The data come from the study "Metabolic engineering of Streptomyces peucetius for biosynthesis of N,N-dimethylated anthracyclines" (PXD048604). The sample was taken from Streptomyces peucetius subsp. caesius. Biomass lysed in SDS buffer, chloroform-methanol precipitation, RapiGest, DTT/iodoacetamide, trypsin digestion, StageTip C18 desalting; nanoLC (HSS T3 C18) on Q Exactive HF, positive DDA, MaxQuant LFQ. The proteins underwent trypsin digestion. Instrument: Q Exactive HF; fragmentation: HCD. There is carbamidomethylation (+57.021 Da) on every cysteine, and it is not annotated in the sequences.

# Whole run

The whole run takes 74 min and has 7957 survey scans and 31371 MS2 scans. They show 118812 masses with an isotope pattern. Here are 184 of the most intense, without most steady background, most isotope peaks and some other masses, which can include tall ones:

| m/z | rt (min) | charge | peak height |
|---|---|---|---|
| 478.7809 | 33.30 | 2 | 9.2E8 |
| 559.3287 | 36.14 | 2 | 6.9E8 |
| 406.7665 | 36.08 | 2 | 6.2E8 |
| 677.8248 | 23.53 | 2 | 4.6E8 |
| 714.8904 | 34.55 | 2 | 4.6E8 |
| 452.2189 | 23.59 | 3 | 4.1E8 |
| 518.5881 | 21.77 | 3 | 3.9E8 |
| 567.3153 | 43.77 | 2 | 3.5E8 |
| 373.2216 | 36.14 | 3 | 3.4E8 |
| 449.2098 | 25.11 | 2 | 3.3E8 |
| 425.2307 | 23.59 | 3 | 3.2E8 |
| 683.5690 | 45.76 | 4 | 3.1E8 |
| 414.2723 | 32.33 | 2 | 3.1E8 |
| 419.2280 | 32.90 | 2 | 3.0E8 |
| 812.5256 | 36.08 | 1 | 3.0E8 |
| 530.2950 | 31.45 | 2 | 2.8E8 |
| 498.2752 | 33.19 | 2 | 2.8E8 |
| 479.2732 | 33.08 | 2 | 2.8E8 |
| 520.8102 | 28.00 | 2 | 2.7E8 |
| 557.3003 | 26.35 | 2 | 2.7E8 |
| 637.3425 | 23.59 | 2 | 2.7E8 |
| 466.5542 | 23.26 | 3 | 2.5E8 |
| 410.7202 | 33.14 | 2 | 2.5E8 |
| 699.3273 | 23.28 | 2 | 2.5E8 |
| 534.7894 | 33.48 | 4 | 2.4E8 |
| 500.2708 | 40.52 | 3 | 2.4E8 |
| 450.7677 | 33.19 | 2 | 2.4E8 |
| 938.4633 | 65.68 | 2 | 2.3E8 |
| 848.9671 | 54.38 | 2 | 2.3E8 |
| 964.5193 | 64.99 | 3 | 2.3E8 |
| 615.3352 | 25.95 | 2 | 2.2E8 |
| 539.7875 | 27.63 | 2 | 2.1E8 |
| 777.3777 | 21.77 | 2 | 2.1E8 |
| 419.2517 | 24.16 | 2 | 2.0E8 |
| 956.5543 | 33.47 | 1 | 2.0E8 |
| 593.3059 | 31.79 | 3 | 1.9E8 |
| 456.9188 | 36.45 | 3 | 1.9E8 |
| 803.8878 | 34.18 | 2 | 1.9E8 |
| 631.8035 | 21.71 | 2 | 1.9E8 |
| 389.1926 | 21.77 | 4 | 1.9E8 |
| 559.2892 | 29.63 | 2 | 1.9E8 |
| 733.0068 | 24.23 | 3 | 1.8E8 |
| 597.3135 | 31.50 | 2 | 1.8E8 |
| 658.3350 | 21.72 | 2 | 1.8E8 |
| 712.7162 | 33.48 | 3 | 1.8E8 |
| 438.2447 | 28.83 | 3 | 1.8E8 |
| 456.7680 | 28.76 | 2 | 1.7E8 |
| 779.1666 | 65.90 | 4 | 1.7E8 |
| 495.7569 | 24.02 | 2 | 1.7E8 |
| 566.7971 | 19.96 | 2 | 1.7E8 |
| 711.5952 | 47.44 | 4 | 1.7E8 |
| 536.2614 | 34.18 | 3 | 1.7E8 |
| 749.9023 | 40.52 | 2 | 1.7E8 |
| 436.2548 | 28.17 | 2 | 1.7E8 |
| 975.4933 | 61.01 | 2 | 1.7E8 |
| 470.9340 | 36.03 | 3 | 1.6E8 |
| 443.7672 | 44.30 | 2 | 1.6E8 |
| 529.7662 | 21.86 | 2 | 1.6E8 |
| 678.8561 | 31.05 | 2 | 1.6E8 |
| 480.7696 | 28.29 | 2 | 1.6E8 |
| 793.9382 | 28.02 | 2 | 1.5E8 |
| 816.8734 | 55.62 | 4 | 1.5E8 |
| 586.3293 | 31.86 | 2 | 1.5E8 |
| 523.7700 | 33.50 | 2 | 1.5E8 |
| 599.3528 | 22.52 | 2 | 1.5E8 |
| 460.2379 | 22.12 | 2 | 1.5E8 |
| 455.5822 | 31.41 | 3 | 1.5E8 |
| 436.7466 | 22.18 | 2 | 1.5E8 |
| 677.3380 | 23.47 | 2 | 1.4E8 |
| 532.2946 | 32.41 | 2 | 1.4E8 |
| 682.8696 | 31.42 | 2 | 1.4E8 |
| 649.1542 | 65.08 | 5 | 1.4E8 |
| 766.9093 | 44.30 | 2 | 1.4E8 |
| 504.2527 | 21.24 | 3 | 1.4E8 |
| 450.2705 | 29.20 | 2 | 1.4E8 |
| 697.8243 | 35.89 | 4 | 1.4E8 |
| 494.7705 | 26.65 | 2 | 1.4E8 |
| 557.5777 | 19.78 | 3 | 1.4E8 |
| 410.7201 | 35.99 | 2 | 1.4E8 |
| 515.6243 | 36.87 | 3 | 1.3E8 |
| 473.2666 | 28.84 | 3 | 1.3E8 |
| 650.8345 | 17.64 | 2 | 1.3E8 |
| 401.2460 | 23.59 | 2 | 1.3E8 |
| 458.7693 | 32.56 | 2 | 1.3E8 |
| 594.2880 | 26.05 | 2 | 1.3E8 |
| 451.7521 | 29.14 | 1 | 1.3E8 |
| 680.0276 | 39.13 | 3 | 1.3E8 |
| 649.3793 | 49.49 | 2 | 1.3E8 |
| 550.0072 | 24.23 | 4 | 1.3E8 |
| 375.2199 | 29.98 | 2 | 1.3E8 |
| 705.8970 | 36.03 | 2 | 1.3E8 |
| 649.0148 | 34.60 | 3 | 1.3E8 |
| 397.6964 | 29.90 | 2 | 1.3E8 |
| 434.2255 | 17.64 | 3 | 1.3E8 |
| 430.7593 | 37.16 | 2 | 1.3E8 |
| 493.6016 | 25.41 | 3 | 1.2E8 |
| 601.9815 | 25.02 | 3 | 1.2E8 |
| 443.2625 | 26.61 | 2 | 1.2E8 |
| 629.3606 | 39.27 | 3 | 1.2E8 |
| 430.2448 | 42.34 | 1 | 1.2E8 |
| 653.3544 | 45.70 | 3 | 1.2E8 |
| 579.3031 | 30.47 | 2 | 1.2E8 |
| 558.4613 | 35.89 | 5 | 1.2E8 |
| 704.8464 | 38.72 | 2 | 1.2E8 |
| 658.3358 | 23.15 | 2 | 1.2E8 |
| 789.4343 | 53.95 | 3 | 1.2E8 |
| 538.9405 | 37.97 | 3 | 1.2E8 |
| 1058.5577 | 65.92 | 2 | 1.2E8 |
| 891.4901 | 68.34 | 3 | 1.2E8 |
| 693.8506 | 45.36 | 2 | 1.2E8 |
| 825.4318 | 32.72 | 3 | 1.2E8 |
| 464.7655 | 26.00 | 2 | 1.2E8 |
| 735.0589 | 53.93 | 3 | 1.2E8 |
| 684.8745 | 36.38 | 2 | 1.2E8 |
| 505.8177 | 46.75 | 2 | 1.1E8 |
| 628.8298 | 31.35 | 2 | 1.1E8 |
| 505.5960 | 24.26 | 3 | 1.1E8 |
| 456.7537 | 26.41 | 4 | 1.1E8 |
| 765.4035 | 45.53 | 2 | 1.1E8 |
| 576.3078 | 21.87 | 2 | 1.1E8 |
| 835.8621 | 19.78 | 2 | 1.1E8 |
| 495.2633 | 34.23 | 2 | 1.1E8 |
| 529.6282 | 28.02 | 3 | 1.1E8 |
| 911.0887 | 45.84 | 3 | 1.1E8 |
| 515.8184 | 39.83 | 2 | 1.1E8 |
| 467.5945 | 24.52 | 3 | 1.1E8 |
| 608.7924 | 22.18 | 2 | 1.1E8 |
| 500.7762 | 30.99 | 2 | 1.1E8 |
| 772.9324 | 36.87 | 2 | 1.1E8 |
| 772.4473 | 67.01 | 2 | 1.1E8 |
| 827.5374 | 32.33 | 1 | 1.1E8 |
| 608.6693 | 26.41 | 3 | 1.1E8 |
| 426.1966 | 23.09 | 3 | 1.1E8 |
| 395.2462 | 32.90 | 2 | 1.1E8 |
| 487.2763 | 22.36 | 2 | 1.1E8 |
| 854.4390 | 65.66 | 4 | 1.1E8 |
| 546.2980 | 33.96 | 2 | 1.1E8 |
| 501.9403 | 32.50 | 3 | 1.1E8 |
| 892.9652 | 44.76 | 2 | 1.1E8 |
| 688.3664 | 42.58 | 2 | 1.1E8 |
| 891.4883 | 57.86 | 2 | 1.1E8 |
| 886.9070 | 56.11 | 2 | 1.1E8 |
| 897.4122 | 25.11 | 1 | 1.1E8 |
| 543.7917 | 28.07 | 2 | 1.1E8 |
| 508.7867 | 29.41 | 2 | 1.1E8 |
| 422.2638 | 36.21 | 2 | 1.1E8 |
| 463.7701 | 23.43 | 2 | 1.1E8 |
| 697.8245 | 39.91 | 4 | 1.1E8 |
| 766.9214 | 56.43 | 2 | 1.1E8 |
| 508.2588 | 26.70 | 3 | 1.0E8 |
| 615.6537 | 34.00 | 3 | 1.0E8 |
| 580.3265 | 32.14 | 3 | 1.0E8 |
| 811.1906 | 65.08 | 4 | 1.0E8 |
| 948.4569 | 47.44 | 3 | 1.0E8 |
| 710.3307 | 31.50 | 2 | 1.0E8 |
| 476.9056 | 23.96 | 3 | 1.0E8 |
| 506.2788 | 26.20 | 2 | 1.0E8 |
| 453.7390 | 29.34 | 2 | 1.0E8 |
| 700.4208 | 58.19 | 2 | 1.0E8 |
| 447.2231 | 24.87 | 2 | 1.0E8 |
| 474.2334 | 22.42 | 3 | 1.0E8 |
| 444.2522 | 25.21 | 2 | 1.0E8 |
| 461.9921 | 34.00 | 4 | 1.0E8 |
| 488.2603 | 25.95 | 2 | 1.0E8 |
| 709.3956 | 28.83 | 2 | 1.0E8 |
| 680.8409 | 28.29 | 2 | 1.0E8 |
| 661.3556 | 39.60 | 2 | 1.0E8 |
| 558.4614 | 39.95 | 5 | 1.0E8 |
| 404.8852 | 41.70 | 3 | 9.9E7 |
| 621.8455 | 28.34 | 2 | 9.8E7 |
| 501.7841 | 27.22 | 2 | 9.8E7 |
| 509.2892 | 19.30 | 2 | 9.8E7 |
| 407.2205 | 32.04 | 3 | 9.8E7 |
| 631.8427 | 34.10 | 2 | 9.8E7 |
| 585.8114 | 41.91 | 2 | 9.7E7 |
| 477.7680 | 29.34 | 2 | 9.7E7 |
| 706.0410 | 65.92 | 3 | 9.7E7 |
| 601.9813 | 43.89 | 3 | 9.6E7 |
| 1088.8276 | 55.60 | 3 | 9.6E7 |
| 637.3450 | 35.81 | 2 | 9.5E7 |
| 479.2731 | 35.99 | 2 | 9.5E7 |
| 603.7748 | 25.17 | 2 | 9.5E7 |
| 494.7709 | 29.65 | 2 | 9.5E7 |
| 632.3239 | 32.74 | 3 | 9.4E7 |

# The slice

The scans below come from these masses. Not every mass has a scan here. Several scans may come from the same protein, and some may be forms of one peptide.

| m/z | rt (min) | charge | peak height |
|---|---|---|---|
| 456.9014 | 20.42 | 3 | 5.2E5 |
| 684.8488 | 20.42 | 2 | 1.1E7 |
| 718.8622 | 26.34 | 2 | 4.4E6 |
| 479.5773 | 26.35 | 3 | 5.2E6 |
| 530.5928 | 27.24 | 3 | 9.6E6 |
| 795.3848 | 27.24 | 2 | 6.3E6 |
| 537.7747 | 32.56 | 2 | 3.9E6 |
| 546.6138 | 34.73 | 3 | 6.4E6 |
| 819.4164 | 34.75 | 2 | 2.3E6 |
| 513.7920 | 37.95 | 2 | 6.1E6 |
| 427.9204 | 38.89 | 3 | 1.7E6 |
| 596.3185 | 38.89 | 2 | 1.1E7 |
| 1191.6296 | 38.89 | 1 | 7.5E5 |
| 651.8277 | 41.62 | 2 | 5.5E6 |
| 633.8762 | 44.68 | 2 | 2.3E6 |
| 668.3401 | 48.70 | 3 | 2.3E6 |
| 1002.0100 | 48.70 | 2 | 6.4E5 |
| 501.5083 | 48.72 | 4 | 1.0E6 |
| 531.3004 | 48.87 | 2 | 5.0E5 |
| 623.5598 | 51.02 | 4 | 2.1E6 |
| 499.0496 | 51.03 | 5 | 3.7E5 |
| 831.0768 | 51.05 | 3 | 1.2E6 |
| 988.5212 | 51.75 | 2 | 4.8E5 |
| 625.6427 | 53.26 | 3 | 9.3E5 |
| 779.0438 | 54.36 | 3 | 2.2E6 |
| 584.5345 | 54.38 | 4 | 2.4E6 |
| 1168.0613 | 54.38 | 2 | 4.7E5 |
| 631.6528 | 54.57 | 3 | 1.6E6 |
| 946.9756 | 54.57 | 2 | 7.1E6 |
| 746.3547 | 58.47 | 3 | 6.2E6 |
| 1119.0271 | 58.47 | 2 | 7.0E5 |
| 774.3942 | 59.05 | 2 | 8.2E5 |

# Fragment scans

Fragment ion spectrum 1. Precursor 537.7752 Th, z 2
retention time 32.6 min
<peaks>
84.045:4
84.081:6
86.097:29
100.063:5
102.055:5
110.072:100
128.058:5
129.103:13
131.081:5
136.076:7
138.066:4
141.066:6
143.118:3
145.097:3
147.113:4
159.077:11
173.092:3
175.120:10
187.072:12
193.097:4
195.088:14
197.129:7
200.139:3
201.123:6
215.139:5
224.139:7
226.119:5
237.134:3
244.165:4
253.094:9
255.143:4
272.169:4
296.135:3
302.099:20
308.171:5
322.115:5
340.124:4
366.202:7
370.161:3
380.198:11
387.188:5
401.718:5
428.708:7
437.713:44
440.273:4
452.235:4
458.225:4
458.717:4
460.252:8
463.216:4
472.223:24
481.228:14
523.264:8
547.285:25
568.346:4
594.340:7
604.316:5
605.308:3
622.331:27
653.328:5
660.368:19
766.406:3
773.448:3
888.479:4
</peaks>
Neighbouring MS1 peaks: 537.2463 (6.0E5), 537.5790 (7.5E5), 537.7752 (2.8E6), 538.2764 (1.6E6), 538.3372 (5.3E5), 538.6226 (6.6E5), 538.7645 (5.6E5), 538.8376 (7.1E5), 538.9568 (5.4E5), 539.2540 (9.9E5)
Top candidate: GEDLLSSTPR, probability 0.99
From: Glutamate--tRNA ligase (gltX, A0ABY6IC94)
Ions assigned: 175.120: y1, 272.169: y2, 460.252: y4, 547.285: y5, 660.368: y6, 773.448: y7, 888.479: y8, 187.072: b2, 302.099: b3, 255.143: y2-NH3, 159.077: a2, 84.045: Imm-E-H2O, 86.097: Imm-L/I, 102.055: Imm-E

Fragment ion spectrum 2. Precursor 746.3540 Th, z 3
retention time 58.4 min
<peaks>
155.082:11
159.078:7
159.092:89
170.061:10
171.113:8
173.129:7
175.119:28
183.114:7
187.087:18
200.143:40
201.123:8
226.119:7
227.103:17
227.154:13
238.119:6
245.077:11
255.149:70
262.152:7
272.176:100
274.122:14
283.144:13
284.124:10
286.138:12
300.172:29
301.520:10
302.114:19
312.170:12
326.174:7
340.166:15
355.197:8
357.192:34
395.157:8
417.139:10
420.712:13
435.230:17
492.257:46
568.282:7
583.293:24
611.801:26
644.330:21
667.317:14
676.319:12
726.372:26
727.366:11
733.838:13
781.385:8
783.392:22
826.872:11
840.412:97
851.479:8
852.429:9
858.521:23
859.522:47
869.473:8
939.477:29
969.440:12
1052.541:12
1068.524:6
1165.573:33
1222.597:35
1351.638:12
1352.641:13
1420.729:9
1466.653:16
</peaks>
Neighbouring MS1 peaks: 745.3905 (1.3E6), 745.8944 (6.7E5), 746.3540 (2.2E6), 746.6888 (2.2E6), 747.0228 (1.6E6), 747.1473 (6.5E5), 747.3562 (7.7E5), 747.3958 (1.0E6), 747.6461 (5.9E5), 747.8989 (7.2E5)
Top candidate: WLGLDWDEGPEVGGPHGPYR, probability 0.99
From: Glutamate--tRNA ligase (gltX, A0ABY6IC94)
Ions assigned: 175.119: y1, 435.230: y3, 492.257: y4, 726.372: y6, 783.392: y7, 840.412: y8, 420.712: y8 2+, 939.477: y9, 1068.524: y10, 1165.573: y11, 583.293: y11 2+, 1222.597: y12, 611.801: y12 2+, 1351.638: y13, 676.319: y13 2+, 1466.653: y14, 733.838: y14 2+, 826.872: y15 2+, 969.440: y18 2+, 300.172: b2, 357.192: b3, 238.119: y4-NH3 2+, 667.317: y13-H2O 2+, 272.176: a2, 155.082: int(GP), 171.113: int(LG), 227.103: int(PE), 245.077: int(DE), 284.124: int(EGP), 286.138: int(GLD), 302.114: int(DW), 326.174: int(PEV), 417.139: int(DWD), 159.092: Imm-W, 1352.641: y13 13C

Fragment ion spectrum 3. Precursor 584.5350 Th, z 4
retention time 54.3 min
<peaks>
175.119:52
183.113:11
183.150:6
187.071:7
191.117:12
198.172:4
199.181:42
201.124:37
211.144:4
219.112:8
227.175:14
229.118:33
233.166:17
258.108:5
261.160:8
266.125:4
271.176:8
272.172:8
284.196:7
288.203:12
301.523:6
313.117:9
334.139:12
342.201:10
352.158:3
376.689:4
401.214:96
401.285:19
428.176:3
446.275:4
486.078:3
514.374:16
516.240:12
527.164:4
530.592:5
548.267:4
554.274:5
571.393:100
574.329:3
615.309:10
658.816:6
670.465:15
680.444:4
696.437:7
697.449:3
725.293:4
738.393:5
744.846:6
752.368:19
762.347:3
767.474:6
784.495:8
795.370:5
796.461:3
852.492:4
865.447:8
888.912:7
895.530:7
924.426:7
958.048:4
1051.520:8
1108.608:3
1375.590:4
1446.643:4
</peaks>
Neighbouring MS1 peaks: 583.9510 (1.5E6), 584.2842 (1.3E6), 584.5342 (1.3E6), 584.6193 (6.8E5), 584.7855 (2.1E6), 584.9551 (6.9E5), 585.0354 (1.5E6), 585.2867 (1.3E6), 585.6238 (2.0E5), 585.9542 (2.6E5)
Top candidate: IDLFADATGDHQWIHVDPER, probability 0.99
From: MaoC family dehydratase (OGH68_07205, A0ABY6I2R5)
Ions assigned: 175.119: y1, 401.214: y3, 516.240: y4, 615.309: y5, 752.368: y6, 376.689: y6 2+, 865.447: y7, 1051.520: y8, 658.816: y10 2+, 744.846: y12 2+, 795.370: y13 2+, 530.592: y13 3+, 554.274: y14 3+, 229.118: b2, 342.201: b3, 201.124: a2, 187.071: int(AD), 191.117: int(FA-CO), 219.112: int(FA), 233.166: int(LF-CO), 258.108: int(ADA), 261.160: int(LF), 266.125: int(HQ), 334.139: int(FAD), 352.158: int(HVD)

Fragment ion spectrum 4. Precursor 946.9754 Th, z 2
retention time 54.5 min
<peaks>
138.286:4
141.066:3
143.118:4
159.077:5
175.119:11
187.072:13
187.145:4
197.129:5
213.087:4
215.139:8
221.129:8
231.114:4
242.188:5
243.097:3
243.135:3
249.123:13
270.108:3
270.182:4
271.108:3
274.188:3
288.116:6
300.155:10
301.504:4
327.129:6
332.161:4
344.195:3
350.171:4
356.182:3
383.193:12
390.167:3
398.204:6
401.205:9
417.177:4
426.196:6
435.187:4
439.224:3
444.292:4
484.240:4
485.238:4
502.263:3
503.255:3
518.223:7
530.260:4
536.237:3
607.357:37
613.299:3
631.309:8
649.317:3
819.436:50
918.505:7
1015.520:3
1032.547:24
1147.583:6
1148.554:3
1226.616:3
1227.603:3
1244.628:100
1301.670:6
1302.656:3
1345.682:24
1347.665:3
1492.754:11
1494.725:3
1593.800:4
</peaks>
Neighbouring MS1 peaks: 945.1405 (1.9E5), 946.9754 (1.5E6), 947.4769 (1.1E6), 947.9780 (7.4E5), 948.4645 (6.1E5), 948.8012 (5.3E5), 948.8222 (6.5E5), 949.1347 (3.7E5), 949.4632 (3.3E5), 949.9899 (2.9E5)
Top candidate: GELTFTPDNVPDYGIVR, probability 0.99
From: Glutamate--tRNA ligase (gltX, A0ABY6IC94)
Ions assigned: 175.119: y1, 274.188: y2, 444.292: y4, 607.357: y5, 819.436: y7, 918.505: y8, 1032.547: y9, 1147.583: y10, 1244.628: y11, 1345.682: y12, 1492.754: y13, 1593.800: y14, 187.072: b2, 300.155: b3, 401.205: b4, 649.317: b6, 1015.520: y9-NH3, 1226.616: y11-H2O, 1227.603: y11-NH3, 383.193: b4-H2O, 530.260: b5-H2O, 631.309: b6-H2O, 159.077: a2, 187.145: int(LT-CO), 197.129: int(VP), 213.087: int(PD), 215.139: int(LT), 221.129: int(TF-CO), 231.114: int(TF-H2O), 243.135: int(EL), 249.123: int(TF), 270.182: int(GIV), 327.129: int(PDN), 332.161: int(TFT-H2O), 350.171: int(TFT), 426.196: int(PDNV)

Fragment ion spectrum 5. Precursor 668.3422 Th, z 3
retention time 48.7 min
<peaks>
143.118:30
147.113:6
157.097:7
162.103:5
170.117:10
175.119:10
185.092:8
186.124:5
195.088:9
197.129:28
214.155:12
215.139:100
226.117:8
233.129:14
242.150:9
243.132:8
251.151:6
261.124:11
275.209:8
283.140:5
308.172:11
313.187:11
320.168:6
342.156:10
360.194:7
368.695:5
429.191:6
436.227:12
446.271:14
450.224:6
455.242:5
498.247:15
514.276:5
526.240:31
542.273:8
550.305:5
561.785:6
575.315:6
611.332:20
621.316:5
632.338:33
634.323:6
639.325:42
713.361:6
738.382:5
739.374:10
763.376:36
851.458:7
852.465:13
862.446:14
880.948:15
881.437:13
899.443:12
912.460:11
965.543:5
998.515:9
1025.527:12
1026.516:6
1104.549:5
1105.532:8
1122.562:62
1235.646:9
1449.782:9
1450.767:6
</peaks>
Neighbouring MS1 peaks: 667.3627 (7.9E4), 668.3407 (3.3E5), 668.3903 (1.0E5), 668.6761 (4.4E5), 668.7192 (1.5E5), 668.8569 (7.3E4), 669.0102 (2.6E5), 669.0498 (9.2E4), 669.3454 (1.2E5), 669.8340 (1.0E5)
Top candidate: EIPSFGHLPYVMGEGNKK, probability 0.99
From: Glutamate--tRNA ligase (gltX, A0ABY6IC94)
Ions assigned: 147.113: y1, 275.209: y2, 446.271: y4, 575.315: y5, 632.338: y6, 763.376: y7, 862.446: y8, 1122.562: y10, 561.785: y10 2+, 1235.646: y11, 880.948: y16 2+, 243.132: b2, 1104.549: y10-H2O, 1105.532: y10-NH3, 215.139: a2, 157.097: int(PS-CO), 185.092: int(PS), 195.088: int(GH), 233.129: int(PY-CO), 251.151: int(HL), 261.124: int(PY), 308.172: int(GHL), 342.156: int(FGH), 360.194: int(PYV), 429.191: int(SFGH), 455.242: int(FGHL), 526.240: int(PSFGH), 639.325: int(PSFGHL)

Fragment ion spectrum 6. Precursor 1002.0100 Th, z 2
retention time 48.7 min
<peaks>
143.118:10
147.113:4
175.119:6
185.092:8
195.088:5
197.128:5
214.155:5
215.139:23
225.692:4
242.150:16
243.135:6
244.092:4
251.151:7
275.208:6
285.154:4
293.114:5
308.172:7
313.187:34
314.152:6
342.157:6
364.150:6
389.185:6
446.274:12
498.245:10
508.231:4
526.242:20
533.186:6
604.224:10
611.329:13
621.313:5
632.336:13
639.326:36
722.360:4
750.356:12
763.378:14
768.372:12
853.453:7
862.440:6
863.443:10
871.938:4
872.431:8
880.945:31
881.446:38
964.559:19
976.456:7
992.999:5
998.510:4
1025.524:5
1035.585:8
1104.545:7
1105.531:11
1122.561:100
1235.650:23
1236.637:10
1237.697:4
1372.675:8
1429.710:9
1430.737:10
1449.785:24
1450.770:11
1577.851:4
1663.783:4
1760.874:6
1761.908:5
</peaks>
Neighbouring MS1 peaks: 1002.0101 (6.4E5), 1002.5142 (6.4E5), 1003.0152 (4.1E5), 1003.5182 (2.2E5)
Same neutral mass as scan 5, in a different charge state and at about the same time. Shared peaks include scan 5's y2, y4, y6, y7, y8, y10, y11 and y16 2+.
Top candidate: EIPSFGHLPYVMGEGNKK, probability 0.99
From: Glutamate--tRNA ligase (gltX, A0ABY6IC94)
Ions assigned: 147.113: y1, 275.208: y2, 446.274: y4, 632.336: y6, 763.378: y7, 862.440: y8, 1025.524: y9, 1122.561: y10, 1235.650: y11, 1429.710: y13, 1760.874: y16, 880.945: y16 2+, 243.135: b2, 768.372: b7, 881.446: b8, 1104.545: y10-H2O, 1105.531: y10-NH3, 871.938: y16-H2O 2+, 872.431: y16-NH3 2+, 750.356: b7-H2O, 863.443: b8-H2O, 215.139: a2, 853.453: a8, 992.999: precursor-H2O 2+, 185.092: int(PS), 195.088: int(GH), 244.092: int(GEG), 251.151: int(HL), 308.172: int(GHL), 342.157: int(FGH), 389.185: int(PSFG), 526.242: int(PSFGH), 639.326: int(PSFGHL)

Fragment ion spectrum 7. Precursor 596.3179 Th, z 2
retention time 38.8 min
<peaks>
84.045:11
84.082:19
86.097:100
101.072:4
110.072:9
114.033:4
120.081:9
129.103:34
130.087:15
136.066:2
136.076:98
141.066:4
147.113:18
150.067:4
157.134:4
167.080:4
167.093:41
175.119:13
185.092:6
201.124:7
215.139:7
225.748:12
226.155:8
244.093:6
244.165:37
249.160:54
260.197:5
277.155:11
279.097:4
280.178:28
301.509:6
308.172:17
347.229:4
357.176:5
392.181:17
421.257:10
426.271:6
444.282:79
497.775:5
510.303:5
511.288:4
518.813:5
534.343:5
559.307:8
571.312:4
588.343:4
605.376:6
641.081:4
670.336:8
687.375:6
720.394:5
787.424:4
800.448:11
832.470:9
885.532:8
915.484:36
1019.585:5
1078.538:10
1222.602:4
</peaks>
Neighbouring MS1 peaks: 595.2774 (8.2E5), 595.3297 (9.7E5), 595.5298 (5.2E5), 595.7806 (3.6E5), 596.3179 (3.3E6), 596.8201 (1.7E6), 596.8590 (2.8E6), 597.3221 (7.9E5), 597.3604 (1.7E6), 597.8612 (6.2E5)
Top candidate: IYDLQDPSIK, probability 0.99
Ions assigned: 147.113: y1, 260.197: y2, 347.229: y3, 444.282: y4, 559.307: y5, 687.375: y6, 800.448: y7, 915.484: y8, 1078.538: y9, 277.155: b2, 392.181: b3, 129.103: y1-H2O, 130.087: y1-NH3, 426.271: y4-H2O, 670.336: y6-NH3, 249.160: a2, 167.080: int(PS-H2O), 185.092: int(PS), 201.124: int(SI), 244.093: int(QD), 279.097: int(YD), 357.176: int(DLQ), 84.045: Imm-Q-NH3, 84.082: Imm-K-NH3, 86.097: Imm-L/I, 101.072: Imm-Q, 136.076: Imm-Y

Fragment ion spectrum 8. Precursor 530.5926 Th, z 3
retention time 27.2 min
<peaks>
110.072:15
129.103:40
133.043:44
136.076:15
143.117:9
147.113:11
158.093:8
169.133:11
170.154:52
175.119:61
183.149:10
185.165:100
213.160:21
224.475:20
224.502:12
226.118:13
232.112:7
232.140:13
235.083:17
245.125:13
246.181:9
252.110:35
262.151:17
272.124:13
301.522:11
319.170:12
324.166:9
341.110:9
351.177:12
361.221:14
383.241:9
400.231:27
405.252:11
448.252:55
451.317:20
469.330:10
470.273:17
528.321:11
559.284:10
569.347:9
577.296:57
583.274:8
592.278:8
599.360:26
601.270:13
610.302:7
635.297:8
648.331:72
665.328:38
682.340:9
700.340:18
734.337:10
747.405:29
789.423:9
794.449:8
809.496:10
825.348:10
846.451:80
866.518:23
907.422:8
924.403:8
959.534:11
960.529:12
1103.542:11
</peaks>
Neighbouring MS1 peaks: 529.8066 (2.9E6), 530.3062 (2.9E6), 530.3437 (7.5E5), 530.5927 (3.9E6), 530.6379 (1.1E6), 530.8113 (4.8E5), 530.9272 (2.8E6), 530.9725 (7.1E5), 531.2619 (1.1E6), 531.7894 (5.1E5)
Top candidate: EGGDKPVCVAESVSR, probability 0.99
From: MaoC family dehydratase (OGH68_07205, A0ABY6I2R5)
Ions assigned: 175.119: y1, 262.151: y2, 361.221: y3, 448.252: y4, 577.296: y5, 648.331: y6, 747.405: y7, 907.422: y8, 1103.542: y10, 158.093: y1-NH3, 245.125: y2-NH3, 559.284: y5-H2O, 341.110: b4-H2O, 665.328: b7-H2O, 825.348: b8-H2O, 133.043: Imm-C(cam)

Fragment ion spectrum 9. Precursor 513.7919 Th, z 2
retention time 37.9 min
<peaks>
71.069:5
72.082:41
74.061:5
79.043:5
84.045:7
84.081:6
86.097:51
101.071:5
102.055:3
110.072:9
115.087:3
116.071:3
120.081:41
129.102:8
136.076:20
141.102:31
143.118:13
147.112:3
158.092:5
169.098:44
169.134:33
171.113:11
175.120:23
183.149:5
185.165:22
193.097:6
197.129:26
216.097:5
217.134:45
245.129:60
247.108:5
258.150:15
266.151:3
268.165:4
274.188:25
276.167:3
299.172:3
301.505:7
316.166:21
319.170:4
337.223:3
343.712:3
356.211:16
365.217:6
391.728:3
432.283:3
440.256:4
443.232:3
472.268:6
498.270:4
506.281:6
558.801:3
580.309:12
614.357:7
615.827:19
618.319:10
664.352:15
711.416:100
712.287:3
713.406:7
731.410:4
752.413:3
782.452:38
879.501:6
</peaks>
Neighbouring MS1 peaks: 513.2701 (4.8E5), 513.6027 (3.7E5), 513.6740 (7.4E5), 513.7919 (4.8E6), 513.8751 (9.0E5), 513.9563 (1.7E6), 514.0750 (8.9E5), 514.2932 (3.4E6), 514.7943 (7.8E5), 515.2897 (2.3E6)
Top candidate: FPAPVPVGSR, probability 0.99
From: MaoC family dehydratase (OGH68_07205, A0ABY6I2R5)
Ions assigned: 175.120: y1, 319.170: y3, 258.150: y5 2+, 614.357: y6, 711.416: y7, 356.211: y7 2+, 782.452: y8, 391.728: y8 2+, 879.501: y9, 440.256: y9 2+, 245.129: b2, 316.166: b3, 158.092: y1-NH3, 498.270: y5-NH3, 299.172: y6-NH3 2+, 217.134: a2, 141.102: int(PA-CO), 169.098: int(PA), 169.134: int(PV-CO), 197.129: int(PV), 266.151: int(PAP), 268.165: int(APV), 365.217: int(PAPV), 72.082: Imm-V, 120.081: Imm-F

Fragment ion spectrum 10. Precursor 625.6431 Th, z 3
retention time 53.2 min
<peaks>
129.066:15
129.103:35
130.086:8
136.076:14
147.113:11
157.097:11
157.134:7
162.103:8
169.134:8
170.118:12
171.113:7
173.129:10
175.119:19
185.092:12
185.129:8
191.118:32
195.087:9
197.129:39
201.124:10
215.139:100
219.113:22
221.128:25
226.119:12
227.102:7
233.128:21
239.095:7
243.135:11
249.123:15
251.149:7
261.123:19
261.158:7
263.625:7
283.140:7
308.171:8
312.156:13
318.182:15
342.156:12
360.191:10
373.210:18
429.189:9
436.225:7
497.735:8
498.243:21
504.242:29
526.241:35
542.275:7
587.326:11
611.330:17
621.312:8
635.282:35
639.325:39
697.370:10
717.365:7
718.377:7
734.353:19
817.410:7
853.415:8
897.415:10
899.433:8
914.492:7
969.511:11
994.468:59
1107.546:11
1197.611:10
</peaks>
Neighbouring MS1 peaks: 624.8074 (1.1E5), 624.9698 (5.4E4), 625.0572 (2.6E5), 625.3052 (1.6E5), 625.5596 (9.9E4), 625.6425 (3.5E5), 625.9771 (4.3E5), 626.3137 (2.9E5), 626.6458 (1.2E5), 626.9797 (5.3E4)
Relative to scan 5, the neutral mass is about 128.10 Da lighter. The peaks in common include scan 5's b2 and y1. Shifted by that mass: scan 5's y4 to 318.182 (y3 here), y6 to 504.242 (y5 here), y7 to 635.282 (y6 here), y8 to 734.353 (y7 here), y10 to 994.468 (y9 here).
Top candidate: EIPSFGHLPYVMGEGNK, probability 0.99
From: Glutamate--tRNA ligase (gltX, A0ABY6IC94)
Ions assigned: 147.113: y1, 261.158: y2, 318.182: y3, 504.242: y5, 635.282: y6, 734.353: y7, 897.415: y8, 994.468: y9, 497.735: y9 2+, 1107.546: y10, 243.135: b2, 129.103: y1-H2O, 130.086: y1-NH3, 215.139: a2, 308.171: int(GHL), 342.156: int(FGH), 360.191: int(PYV), 429.189: int(SFGH), 526.241: int(PSFGH), 639.325: int(PSFGHL), 136.076: Imm-Y

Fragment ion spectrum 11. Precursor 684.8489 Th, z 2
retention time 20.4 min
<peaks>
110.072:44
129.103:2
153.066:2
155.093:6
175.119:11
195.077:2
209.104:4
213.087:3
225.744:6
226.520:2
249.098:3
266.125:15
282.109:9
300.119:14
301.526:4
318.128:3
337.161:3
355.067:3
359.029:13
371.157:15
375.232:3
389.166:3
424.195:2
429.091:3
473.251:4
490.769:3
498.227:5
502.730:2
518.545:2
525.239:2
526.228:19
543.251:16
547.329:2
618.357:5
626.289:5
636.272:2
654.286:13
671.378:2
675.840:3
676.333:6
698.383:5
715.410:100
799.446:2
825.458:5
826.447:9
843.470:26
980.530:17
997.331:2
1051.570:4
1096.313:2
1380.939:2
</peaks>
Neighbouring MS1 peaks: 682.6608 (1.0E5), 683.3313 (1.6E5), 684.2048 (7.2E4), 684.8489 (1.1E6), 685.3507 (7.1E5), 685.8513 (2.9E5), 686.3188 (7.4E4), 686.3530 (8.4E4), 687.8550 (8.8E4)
Top candidate: [+42.0106]-STSAHQPATATVR, probability 0.99
Ions assigned: 175.119: y1, 375.232: y3, 618.357: y6, 715.410: y7, 843.470: y8, 980.530: y9, 490.769: y9 2+, 1051.570: y10, 318.128: b3, 389.166: b4, 526.228: b5, 654.286: b6, 698.383: y7-NH3, 825.458: y8-H2O, 826.447: y8-NH3, 213.087: b2-H2O, 300.119: b3-H2O, 371.157: b4-H2O, 636.272: b6-H2O, 626.289: a6, 675.840: precursor-H2O 2+, 676.333: precursor-NH3 2+, 209.104: int(AH), 266.125: int(HQ), 337.161: int(AHQ), 424.195: int(SAHQ), 110.072: Imm-H

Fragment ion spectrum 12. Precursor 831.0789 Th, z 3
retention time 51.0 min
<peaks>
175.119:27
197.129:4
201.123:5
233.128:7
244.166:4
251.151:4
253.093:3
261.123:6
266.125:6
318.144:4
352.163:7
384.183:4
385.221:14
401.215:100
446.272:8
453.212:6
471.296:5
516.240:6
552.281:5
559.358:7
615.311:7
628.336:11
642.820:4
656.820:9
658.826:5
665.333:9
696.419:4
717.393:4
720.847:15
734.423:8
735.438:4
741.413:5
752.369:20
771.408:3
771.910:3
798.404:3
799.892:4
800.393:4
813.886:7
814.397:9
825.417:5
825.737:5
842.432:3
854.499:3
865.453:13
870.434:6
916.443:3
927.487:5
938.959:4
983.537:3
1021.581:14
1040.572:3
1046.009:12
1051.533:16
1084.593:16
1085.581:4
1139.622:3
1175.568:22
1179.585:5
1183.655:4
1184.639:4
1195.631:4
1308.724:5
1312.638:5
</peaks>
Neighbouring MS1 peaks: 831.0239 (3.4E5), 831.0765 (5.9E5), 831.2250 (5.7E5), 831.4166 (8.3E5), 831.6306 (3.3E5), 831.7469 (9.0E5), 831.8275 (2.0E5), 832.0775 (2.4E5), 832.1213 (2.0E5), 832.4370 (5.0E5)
Against scan 3, this peptide measures about 156.10 Da heavier. Shared peaks include scan 3's y1, y3, y4, y5, y6, y7, y8 and y10 2+. Moved by the same mass: scan 3's b2 to 385.221 (b3 here).
Top candidate: RIDLFADATGDHQWIHVDPER, probability 0.99
From: MaoC family dehydratase (OGH68_07205, A0ABY6I2R5)
Ions assigned: 175.119: y1, 401.215: y3, 516.240: y4, 615.311: y5, 752.369: y6, 865.453: y7, 1051.533: y8, 1179.585: y9, 658.826: y10 2+, 385.221: b3, 1175.568: b11, 1312.638: b12, 656.820: b12 2+, 720.847: b13 2+, 813.886: b14 2+, 870.434: b15 2+, 938.959: b16 2+, 1046.009: b18 2+, 384.183: y3-NH3, 251.151: int(IH), 253.093: int(DH), 266.125: int(HQ), 352.163: int(HVD)

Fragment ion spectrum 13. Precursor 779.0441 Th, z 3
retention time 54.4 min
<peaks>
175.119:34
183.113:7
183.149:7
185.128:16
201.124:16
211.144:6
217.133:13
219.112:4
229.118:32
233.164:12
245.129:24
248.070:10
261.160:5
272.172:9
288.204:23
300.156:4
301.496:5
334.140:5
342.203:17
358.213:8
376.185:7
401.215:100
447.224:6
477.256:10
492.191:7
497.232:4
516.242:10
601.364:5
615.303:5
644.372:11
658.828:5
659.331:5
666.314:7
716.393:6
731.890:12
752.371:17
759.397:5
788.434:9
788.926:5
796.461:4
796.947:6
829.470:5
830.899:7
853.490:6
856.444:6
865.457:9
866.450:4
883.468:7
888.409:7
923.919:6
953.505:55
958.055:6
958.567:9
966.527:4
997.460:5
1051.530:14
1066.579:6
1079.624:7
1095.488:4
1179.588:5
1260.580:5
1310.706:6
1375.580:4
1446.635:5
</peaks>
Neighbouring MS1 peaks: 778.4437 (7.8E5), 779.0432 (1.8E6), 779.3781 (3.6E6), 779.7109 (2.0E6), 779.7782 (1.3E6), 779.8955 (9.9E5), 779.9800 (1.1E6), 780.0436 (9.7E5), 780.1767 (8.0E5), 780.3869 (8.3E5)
Same neutral mass as scan 3, in a different charge state and at about the same time. Shared peaks include scan 3's y1, y3, y4, y5, y6, y7, y8 and y10 2+.
Top candidate: IDLFADATGDHQWIHVDPER, probability 0.99
From: MaoC family dehydratase (OGH68_07205, A0ABY6I2R5)
Ions assigned: 175.119: y1, 401.215: y3, 516.242: y4, 615.303: y5, 752.371: y6, 865.457: y7, 1051.530: y8, 1179.588: y9, 658.828: y10 2+, 830.899: y14 2+, 888.409: y15 2+, 923.919: y16 2+, 997.460: y17 2+, 229.118: b2, 342.203: b3, 201.124: a2, 219.112: int(FA), 233.164: int(LF-CO), 261.160: int(LF), 334.140: int(FAD), 376.185: int(DLF), 447.224: int(DLFA), 659.331: y10 2+ 13C

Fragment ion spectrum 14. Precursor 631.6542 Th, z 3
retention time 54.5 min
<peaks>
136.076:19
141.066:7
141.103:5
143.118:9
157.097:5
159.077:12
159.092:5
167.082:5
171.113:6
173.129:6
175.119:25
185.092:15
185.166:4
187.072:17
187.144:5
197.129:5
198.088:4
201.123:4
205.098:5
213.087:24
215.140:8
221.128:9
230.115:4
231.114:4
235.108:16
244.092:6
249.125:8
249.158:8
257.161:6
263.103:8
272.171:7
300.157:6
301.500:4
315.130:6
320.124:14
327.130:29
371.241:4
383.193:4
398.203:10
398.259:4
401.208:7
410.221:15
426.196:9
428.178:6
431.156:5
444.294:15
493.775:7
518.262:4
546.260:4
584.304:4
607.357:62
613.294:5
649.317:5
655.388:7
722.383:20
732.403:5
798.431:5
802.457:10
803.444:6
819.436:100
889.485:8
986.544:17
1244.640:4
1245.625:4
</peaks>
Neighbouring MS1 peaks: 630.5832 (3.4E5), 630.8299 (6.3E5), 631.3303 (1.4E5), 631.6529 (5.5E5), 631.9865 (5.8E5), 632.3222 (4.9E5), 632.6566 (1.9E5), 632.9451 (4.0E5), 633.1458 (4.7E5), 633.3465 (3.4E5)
The same neutral mass as scan 4, in a different charge state and at about the same time. Recurring here: that scan's b2, b3, b4, b6, y1, y4, y5 and y7.
Top candidate: GELTFTPDNVPDYGIVR, probability 0.99
From: Glutamate--tRNA ligase (gltX, A0ABY6IC94)
Ions assigned: 175.119: y1, 444.294: y4, 607.357: y5, 722.383: y6, 819.436: y7, 410.221: y7 2+, 187.072: b2, 300.157: b3, 401.208: b4, 649.317: b6, 257.161: y2-NH3, 383.193: b4-H2O, 159.077: a2, 143.118: int(GI-CO), 171.113: int(GI), 185.092: int(PD-CO), 187.144: int(LT-CO), 197.129: int(VP), 213.087: int(PD), 215.140: int(LT), 221.128: int(TF-CO), 231.114: int(TF-H2O), 249.125: int(TF), 327.130: int(PDN), 426.196: int(PDNV), 428.178: int(TPDN), 546.260: int(PDYGI), 136.076: Imm-Y
Looks chimeric with: IYPSFGNLVPR, charge 2, m/z 631.85; its peaks: 272.171: y2, 371.241: y3, 655.388: y6, 802.457: y7, 889.485: y8, 986.544: y9

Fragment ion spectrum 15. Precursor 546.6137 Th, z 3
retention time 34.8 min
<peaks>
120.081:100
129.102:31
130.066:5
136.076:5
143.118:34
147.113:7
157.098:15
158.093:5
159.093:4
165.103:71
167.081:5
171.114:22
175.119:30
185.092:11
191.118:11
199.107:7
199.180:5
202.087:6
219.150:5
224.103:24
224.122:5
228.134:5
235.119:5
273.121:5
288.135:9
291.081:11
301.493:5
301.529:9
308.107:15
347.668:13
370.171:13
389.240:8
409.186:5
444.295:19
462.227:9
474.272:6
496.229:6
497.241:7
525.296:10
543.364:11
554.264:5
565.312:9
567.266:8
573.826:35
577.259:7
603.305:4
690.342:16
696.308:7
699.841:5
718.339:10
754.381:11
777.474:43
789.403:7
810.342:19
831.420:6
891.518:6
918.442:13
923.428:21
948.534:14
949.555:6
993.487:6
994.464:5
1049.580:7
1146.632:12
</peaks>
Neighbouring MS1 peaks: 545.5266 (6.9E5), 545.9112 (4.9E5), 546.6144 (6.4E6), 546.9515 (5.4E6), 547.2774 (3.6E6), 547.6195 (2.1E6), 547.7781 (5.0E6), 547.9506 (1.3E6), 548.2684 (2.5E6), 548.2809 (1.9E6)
Top candidate: FCPSPTGNPHVGLVR, probability 0.99
From: Glutamate--tRNA ligase (gltX, A0ABY6IC94)
Ions assigned: 175.119: y1, 444.295: y4, 543.364: y5, 777.474: y7, 389.240: y7 2+, 891.518: y8, 948.534: y9, 1049.580: y10, 525.296: y10 2+, 1146.632: y11, 573.826: y11 2+, 308.107: b2, 158.093: y1-NH3, 565.312: y11-NH3 2+, 273.121: int(TGN), 370.171: int(PTGN), 120.081: Imm-F

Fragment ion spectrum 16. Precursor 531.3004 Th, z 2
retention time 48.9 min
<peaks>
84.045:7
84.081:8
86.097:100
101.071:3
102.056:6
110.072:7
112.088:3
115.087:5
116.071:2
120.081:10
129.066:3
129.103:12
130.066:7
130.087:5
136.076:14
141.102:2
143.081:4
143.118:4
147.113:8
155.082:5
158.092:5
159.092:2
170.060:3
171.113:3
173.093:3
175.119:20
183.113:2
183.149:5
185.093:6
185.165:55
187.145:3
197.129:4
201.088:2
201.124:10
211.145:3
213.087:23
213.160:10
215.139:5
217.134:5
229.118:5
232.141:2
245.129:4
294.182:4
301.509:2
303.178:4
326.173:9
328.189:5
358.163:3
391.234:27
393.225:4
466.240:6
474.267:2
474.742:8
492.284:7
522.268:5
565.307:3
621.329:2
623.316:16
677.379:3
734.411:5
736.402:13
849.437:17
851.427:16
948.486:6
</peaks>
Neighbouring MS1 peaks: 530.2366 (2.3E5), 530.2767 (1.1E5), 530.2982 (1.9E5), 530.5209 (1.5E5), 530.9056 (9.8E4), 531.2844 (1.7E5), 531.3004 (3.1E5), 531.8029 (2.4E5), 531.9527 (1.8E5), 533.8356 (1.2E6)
Top candidate: LVDLETPFK, probability 0.99
Ions assigned: 147.113: y1, 294.182: y2, 391.234: y3, 492.284: y4, 621.329: y5, 734.411: y6, 849.437: y7, 213.160: b2, 328.189: b3, 129.103: y1-H2O, 130.087: y1-NH3, 474.267: y4-H2O, 466.240: y8-NH3 2+, 185.165: a2, 201.124: int(DL-CO), 217.134: int(PF-CO), 229.118: int(DL), 245.129: int(PF), 358.163: int(DLE), 84.045: Imm-E-H2O, 84.081: Imm-K-NH3, 86.097: Imm-L/I, 102.056: Imm-E, 120.081: Imm-F
Looks chimeric with: LPDITEFAR, charge 2, m/z 531.29; its peaks: 175.119: y1, 211.145: b2, 326.173: b3, 393.225: y3, 522.268: y4, 623.316: y5, 736.402: y6, 851.427: y7, 948.486: y8

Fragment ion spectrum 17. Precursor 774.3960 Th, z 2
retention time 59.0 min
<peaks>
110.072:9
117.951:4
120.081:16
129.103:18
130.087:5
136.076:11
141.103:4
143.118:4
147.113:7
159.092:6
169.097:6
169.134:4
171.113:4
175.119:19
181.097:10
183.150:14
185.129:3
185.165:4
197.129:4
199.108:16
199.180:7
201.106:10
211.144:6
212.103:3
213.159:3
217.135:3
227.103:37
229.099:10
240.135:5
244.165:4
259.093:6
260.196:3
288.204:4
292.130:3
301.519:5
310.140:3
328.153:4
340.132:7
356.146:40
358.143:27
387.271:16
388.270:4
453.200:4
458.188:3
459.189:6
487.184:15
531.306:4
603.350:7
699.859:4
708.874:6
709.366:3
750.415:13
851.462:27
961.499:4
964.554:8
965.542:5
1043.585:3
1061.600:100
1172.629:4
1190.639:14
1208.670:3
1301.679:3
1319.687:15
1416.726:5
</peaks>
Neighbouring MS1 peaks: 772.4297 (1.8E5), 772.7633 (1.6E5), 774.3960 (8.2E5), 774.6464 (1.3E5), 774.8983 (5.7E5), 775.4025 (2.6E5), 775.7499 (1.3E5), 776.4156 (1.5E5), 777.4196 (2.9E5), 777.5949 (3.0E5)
Top candidate: MPEEPITFTDLVR, probability 0.99
From: Glutamate--tRNA ligase (gltX, A0ABY6IC94)
Ions assigned: 175.119: y1, 387.271: y3, 603.350: y5, 750.415: y6, 851.462: y7, 964.554: y8, 1061.600: y9, 531.306: y9 2+, 1190.639: y10, 1319.687: y11, 1416.726: y12, 708.874: y12 2+, 229.099: b2, 358.143: b3, 487.184: b4, 1043.585: y9-H2O, 1172.629: y10-H2O, 1301.679: y11-H2O, 699.859: y12-H2O 2+, 340.132: b3-H2O, 201.106: a2, 459.189: a4, 183.150: int(PI-CO), 185.165: int(LV-CO), 199.108: int(PE-CO), 211.144: int(PI), 213.159: int(LV), 227.103: int(PE), 259.093: int(EE), 356.146: int(PEE), 453.200: int(PEEP), 120.081: Imm-F

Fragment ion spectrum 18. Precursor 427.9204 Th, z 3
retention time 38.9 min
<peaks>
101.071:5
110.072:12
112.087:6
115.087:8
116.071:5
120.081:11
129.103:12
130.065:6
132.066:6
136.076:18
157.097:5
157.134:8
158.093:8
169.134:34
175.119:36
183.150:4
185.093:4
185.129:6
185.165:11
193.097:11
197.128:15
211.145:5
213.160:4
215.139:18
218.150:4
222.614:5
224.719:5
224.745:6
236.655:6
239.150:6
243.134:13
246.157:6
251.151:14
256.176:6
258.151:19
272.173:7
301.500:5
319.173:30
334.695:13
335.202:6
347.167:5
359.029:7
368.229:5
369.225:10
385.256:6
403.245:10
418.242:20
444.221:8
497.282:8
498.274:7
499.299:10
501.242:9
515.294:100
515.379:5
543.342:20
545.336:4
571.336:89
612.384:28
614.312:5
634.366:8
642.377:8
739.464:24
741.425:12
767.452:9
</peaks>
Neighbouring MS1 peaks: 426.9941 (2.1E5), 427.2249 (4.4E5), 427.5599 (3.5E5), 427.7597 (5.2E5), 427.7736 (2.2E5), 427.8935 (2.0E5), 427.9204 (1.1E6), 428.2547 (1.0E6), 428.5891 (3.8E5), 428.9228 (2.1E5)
Compared with scan 9, this peptide measures about 255.17 Da heavier. Shared peaks include scan 9's y1, y3 and y5 2+. Moved by the same mass: that scan's b3 to 571.336 (b5 here).
Top candidate: VRFPAPVPVGSR, probability 0.99
From: MaoC family dehydratase (OGH68_07205, A0ABY6I2R5)
Ions assigned: 175.119: y1, 319.173: y3, 418.242: y4, 515.294: y5, 258.151: y5 2+, 256.176: b2, 403.245: b3, 571.336: b5, 334.695: b6 2+, 767.452: b7, 158.093: y1-NH3, 497.282: y5-H2O, 239.150: b2-NH3, 543.342: a5, 739.464: a7, 129.103: int(VG-CO), 157.097: int(VG), 169.134: int(PV-CO), 197.128: int(PV), 112.087: Imm-R-NH3, 120.081: Imm-F
Looks chimeric with: IEINPLR, charge 2, m/z 427.76; its peaks: 243.134: b2, 385.256: y3, 499.299: y4, 612.384: y5, 741.425: y6

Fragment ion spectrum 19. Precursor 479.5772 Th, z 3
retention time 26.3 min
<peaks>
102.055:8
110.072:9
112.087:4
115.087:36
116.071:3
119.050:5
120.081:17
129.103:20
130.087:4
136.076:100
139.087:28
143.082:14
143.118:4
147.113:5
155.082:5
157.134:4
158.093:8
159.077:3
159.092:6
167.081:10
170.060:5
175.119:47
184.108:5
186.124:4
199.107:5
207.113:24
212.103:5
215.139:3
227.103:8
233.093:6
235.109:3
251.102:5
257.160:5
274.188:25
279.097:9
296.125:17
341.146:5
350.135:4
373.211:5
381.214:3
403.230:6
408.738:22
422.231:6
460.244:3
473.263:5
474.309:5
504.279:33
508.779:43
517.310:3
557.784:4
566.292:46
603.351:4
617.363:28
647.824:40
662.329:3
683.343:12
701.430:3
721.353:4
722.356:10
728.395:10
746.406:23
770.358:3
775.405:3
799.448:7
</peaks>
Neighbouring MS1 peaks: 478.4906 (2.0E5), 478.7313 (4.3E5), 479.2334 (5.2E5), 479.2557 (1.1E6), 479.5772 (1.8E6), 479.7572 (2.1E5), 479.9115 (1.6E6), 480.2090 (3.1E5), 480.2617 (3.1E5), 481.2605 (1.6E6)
Top candidate: AAYDAEGRESIVR, probability 0.99
From: Glutamate--tRNA ligase (gltX, A0ABY6IC94)
Ions assigned: 175.119: y1, 274.188: y2, 474.309: y4, 603.351: y5, 408.738: y7 2+, 473.263: y8 2+, 508.779: y9 2+, 566.292: y10 2+, 647.824: y11 2+, 683.343: y12 2+, 143.082: b2, 158.093: y1-NH3, 257.160: y2-NH3, 799.448: y7-NH3, 557.784: y10-NH3 2+, 115.087: a2, 207.113: int(AY-CO), 235.109: int(AY), 251.102: int(YD-CO), 279.097: int(YD), 350.135: int(AYD), 102.055: Imm-E, 112.087: Imm-R-NH3, 136.076: Imm-Y

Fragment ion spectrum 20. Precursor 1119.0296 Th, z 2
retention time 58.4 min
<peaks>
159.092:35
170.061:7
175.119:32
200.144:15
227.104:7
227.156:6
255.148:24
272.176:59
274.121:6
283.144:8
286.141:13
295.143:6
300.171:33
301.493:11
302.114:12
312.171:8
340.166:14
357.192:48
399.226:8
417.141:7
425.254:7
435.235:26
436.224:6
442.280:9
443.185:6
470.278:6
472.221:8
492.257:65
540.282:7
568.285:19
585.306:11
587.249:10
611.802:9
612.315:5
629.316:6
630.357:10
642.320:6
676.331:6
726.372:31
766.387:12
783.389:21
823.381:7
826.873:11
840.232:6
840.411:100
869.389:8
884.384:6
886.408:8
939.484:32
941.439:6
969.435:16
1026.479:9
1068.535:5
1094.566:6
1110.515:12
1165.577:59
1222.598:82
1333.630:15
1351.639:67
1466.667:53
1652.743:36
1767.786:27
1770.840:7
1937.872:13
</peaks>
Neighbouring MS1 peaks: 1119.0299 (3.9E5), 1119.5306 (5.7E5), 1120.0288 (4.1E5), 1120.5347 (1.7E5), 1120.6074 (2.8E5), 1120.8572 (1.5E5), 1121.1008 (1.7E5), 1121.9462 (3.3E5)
Same neutral mass as scan 2, at another charge and at about the same time. Recurring here: that scan's y11, y12, y12 2+, y13, y13 2+, y14, y15 2+ and y18 2+.
Top candidate: WLGLDWDEGPEVGGPHGPYR, probability 0.99
From: Glutamate--tRNA ligase (gltX, A0ABY6IC94)
Ions assigned: 175.119: y1, 435.235: y3, 492.257: y4, 629.316: y5, 726.372: y6, 783.389: y7, 840.411: y8, 939.484: y9, 1165.577: y11, 1222.598: y12, 611.802: y12 2+, 1351.639: y13, 676.331: y13 2+, 1466.667: y14, 1652.743: y15, 826.873: y15 2+, 1767.786: y16, 884.384: y16 2+, 1937.872: y18, 969.435: y18 2+, 300.171: b2, 357.192: b3, 470.278: b4, 585.306: b5, 886.408: b7, 823.381: y8-NH3, 1333.630: y13-H2O, 941.439: b18-H2O 2+, 272.176: a2, 442.280: a4, 1110.515: precursor-NH3 2+, 227.104: int(PE), 274.121: int(DW-CO), 286.141: int(GLD), 302.114: int(DW), 399.226: int(LGLD), 417.141: int(DWD), 472.221: int(GLDW), 159.092: Imm-W

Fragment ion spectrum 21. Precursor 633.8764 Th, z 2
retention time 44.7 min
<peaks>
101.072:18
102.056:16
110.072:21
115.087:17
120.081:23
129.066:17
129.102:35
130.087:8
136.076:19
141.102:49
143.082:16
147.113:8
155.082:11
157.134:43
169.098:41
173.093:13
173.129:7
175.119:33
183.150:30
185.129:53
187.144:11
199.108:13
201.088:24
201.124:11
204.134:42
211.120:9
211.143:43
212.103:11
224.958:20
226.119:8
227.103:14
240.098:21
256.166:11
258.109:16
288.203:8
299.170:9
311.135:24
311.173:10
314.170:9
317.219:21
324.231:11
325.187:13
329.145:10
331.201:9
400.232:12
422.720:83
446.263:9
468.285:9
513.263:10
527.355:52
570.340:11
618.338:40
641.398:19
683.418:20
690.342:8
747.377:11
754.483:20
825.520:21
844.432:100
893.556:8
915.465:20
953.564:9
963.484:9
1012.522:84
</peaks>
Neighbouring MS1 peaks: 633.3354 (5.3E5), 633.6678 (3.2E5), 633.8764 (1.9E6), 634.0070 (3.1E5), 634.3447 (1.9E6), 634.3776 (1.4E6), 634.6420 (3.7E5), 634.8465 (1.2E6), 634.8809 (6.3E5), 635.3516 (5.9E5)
Top candidate: IAEQALNPLIGK, probability 0.99
Ions assigned: 147.113: y1, 204.134: y2, 317.219: y3, 527.355: y5, 641.398: y6, 754.483: y7, 825.520: y8, 185.129: b2, 314.170: b3, 513.263: b5, 129.102: y1-H2O, 130.087: y1-NH3, 157.134: a2, 299.170: int(ALN), 311.135: int(AEQ-H2O), 324.231: int(PLI), 325.187: int(LNP), 329.145: int(AEQ), 101.072: Imm-Q, 102.056: Imm-E
Looks chimeric with: AALPAPESVAWR, charge 2, m/z 634.35; its peaks: 143.082: b2, 175.119: y1, 256.166: b3, 618.338: y5, 747.377: y6, 844.432: y7, 915.465: y8, 1012.522: y9

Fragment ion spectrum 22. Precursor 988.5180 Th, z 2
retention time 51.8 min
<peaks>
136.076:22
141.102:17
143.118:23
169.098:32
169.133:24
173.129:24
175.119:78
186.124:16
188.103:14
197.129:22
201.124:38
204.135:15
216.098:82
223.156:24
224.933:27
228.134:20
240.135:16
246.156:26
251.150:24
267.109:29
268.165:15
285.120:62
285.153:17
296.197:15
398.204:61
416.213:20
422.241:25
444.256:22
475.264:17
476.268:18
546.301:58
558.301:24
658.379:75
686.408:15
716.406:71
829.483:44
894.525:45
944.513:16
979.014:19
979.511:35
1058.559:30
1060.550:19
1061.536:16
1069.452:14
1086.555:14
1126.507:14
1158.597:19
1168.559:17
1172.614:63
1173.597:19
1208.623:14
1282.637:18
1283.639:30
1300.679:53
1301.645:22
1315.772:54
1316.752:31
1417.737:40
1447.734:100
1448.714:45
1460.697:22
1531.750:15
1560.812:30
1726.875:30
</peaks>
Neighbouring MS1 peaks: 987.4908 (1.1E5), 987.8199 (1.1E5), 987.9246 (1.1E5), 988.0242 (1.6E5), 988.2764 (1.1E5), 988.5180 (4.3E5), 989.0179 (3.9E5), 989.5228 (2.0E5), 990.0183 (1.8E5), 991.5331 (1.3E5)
Top candidate: NTSLLFQNNDIGIATQAR, probability 0.99
Ions assigned: 175.119: y1, 246.156: y2, 475.264: y4, 546.301: y5, 716.406: y7, 829.483: y8, 944.513: y9, 1058.559: y10, 1172.614: y11, 1300.679: y12, 1447.734: y13, 1560.812: y14, 216.098: b2, 416.213: b4, 1282.637: y12-H2O, 1283.639: y12-NH3, 285.120: b3-H2O, 398.204: b4-H2O, 188.103: a2, 979.511: precursor-H2O 2+, 173.129: int(SL-CO), 201.124: int(SL)

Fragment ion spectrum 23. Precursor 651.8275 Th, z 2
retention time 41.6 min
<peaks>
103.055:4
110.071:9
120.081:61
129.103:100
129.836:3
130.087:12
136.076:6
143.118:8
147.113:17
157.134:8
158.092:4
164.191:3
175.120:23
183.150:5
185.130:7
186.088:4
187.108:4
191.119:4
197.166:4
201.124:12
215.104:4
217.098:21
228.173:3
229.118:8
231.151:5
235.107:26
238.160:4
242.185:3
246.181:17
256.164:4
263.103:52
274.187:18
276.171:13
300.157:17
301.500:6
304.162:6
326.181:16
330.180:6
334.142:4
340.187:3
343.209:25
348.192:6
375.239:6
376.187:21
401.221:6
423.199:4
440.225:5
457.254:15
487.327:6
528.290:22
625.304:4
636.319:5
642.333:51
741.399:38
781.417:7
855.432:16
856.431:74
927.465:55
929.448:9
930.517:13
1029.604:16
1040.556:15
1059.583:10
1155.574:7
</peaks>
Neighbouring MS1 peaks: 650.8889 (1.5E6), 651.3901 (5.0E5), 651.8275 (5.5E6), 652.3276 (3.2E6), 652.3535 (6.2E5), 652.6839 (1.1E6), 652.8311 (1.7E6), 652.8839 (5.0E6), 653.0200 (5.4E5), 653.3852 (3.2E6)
Top candidate: FDLADVNANPAR, probability 0.99
From: Glutamate--tRNA ligase (gltX, A0ABY6IC94)
Ions assigned: 175.120: y1, 343.209: y3, 457.254: y4, 528.290: y5, 642.333: y6, 741.399: y7, 856.431: y8, 927.465: y9, 1040.556: y10, 1155.574: y11, 263.103: b2, 376.187: b3, 158.092: y1-NH3, 326.181: y3-NH3, 440.225: y4-NH3, 625.304: y6-NH3, 235.107: a2, 348.192: a3, 157.134: int(LA-CO), 185.130: int(LA), 186.088: int(NA), 187.108: int(DV-CO), 201.124: int(DL-CO), 215.104: int(DV), 229.118: int(DL), 300.157: int(DLA), 120.081: Imm-F

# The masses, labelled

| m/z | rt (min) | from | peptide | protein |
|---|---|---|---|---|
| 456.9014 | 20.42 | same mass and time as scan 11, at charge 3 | [+42.0106]-STSAHQPATATVR | - |
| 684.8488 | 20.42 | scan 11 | [+42.0106]-STSAHQPATATVR | - |
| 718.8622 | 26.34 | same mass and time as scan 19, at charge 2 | AAYDAEGRESIVR | gltX |
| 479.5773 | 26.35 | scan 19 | AAYDAEGRESIVR | gltX |
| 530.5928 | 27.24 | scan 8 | EGGDKPVCVAESVSR | MaoC family dehydratase (A0ABY6I2R5) |
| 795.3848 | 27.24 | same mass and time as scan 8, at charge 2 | EGGDKPVCVAESVSR | MaoC family dehydratase (A0ABY6I2R5) |
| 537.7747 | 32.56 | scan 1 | GEDLLSSTPR | gltX |
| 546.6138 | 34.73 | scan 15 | FCPSPTGNPHVGLVR | gltX |
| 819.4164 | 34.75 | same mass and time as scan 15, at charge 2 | FCPSPTGNPHVGLVR | gltX |
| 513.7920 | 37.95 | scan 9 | FPAPVPVGSR | MaoC family dehydratase (A0ABY6I2R5) |
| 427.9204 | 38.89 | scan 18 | VRFPAPVPVGSR | MaoC family dehydratase (A0ABY6I2R5) |
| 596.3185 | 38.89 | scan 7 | IYDLQDPSIK | - |
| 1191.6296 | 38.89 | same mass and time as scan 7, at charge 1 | IYDLQDPSIK | - |
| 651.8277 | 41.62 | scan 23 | FDLADVNANPAR | gltX |
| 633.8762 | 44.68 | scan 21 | IAEQALNPLIGK | - |
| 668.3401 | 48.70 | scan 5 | EIPSFGHLPYVMGEGNKK | gltX |
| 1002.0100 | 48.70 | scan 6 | EIPSFGHLPYVMGEGNKK | gltX |
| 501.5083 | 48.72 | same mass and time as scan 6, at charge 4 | EIPSFGHLPYVMGEGNKK | gltX |
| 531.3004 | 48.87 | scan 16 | LVDLETPFK | - |
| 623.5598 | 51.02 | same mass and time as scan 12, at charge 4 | RIDLFADATGDHQWIHVDPER | MaoC family dehydratase (A0ABY6I2R5) |
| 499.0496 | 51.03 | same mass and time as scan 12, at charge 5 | RIDLFADATGDHQWIHVDPER | MaoC family dehydratase (A0ABY6I2R5) |
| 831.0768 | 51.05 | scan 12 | RIDLFADATGDHQWIHVDPER | MaoC family dehydratase (A0ABY6I2R5) |
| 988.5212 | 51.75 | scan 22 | NTSLLFQNNDIGIATQAR | - |
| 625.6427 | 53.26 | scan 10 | EIPSFGHLPYVMGEGNK | gltX |
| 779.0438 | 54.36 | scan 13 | IDLFADATGDHQWIHVDPER | MaoC family dehydratase (A0ABY6I2R5) |
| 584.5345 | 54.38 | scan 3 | IDLFADATGDHQWIHVDPER | MaoC family dehydratase (A0ABY6I2R5) |
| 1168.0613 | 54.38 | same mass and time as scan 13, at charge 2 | IDLFADATGDHQWIHVDPER | MaoC family dehydratase (A0ABY6I2R5) |
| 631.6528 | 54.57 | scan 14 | GELTFTPDNVPDYGIVR | gltX |
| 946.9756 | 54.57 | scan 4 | GELTFTPDNVPDYGIVR | gltX |
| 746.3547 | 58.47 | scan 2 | WLGLDWDEGPEVGGPHGPYR | gltX |
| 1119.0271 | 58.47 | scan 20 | WLGLDWDEGPEVGGPHGPYR | gltX |
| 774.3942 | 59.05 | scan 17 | MPEEPITFTDLVR | gltX |

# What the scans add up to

- Scans 1, 2, 4, 5, 6, 10, 14, 15, 17, 19, 20 and 23: 9 peptides of Glutamate--tRNA ligase (gltX, A0ABY6IC94). These scans cover residues 11-25, 67-86, 146-158, 161-190, 216-225, 241-258 and 308-319 of its 492 residues.
- Scans 3, 8, 9, 12, 13 and 18: 5 peptides of MaoC family dehydratase (OGH68_07205, A0ABY6I2R5). These scans cover residues 33-53, 97-108 and 136-150 of its 153 residues.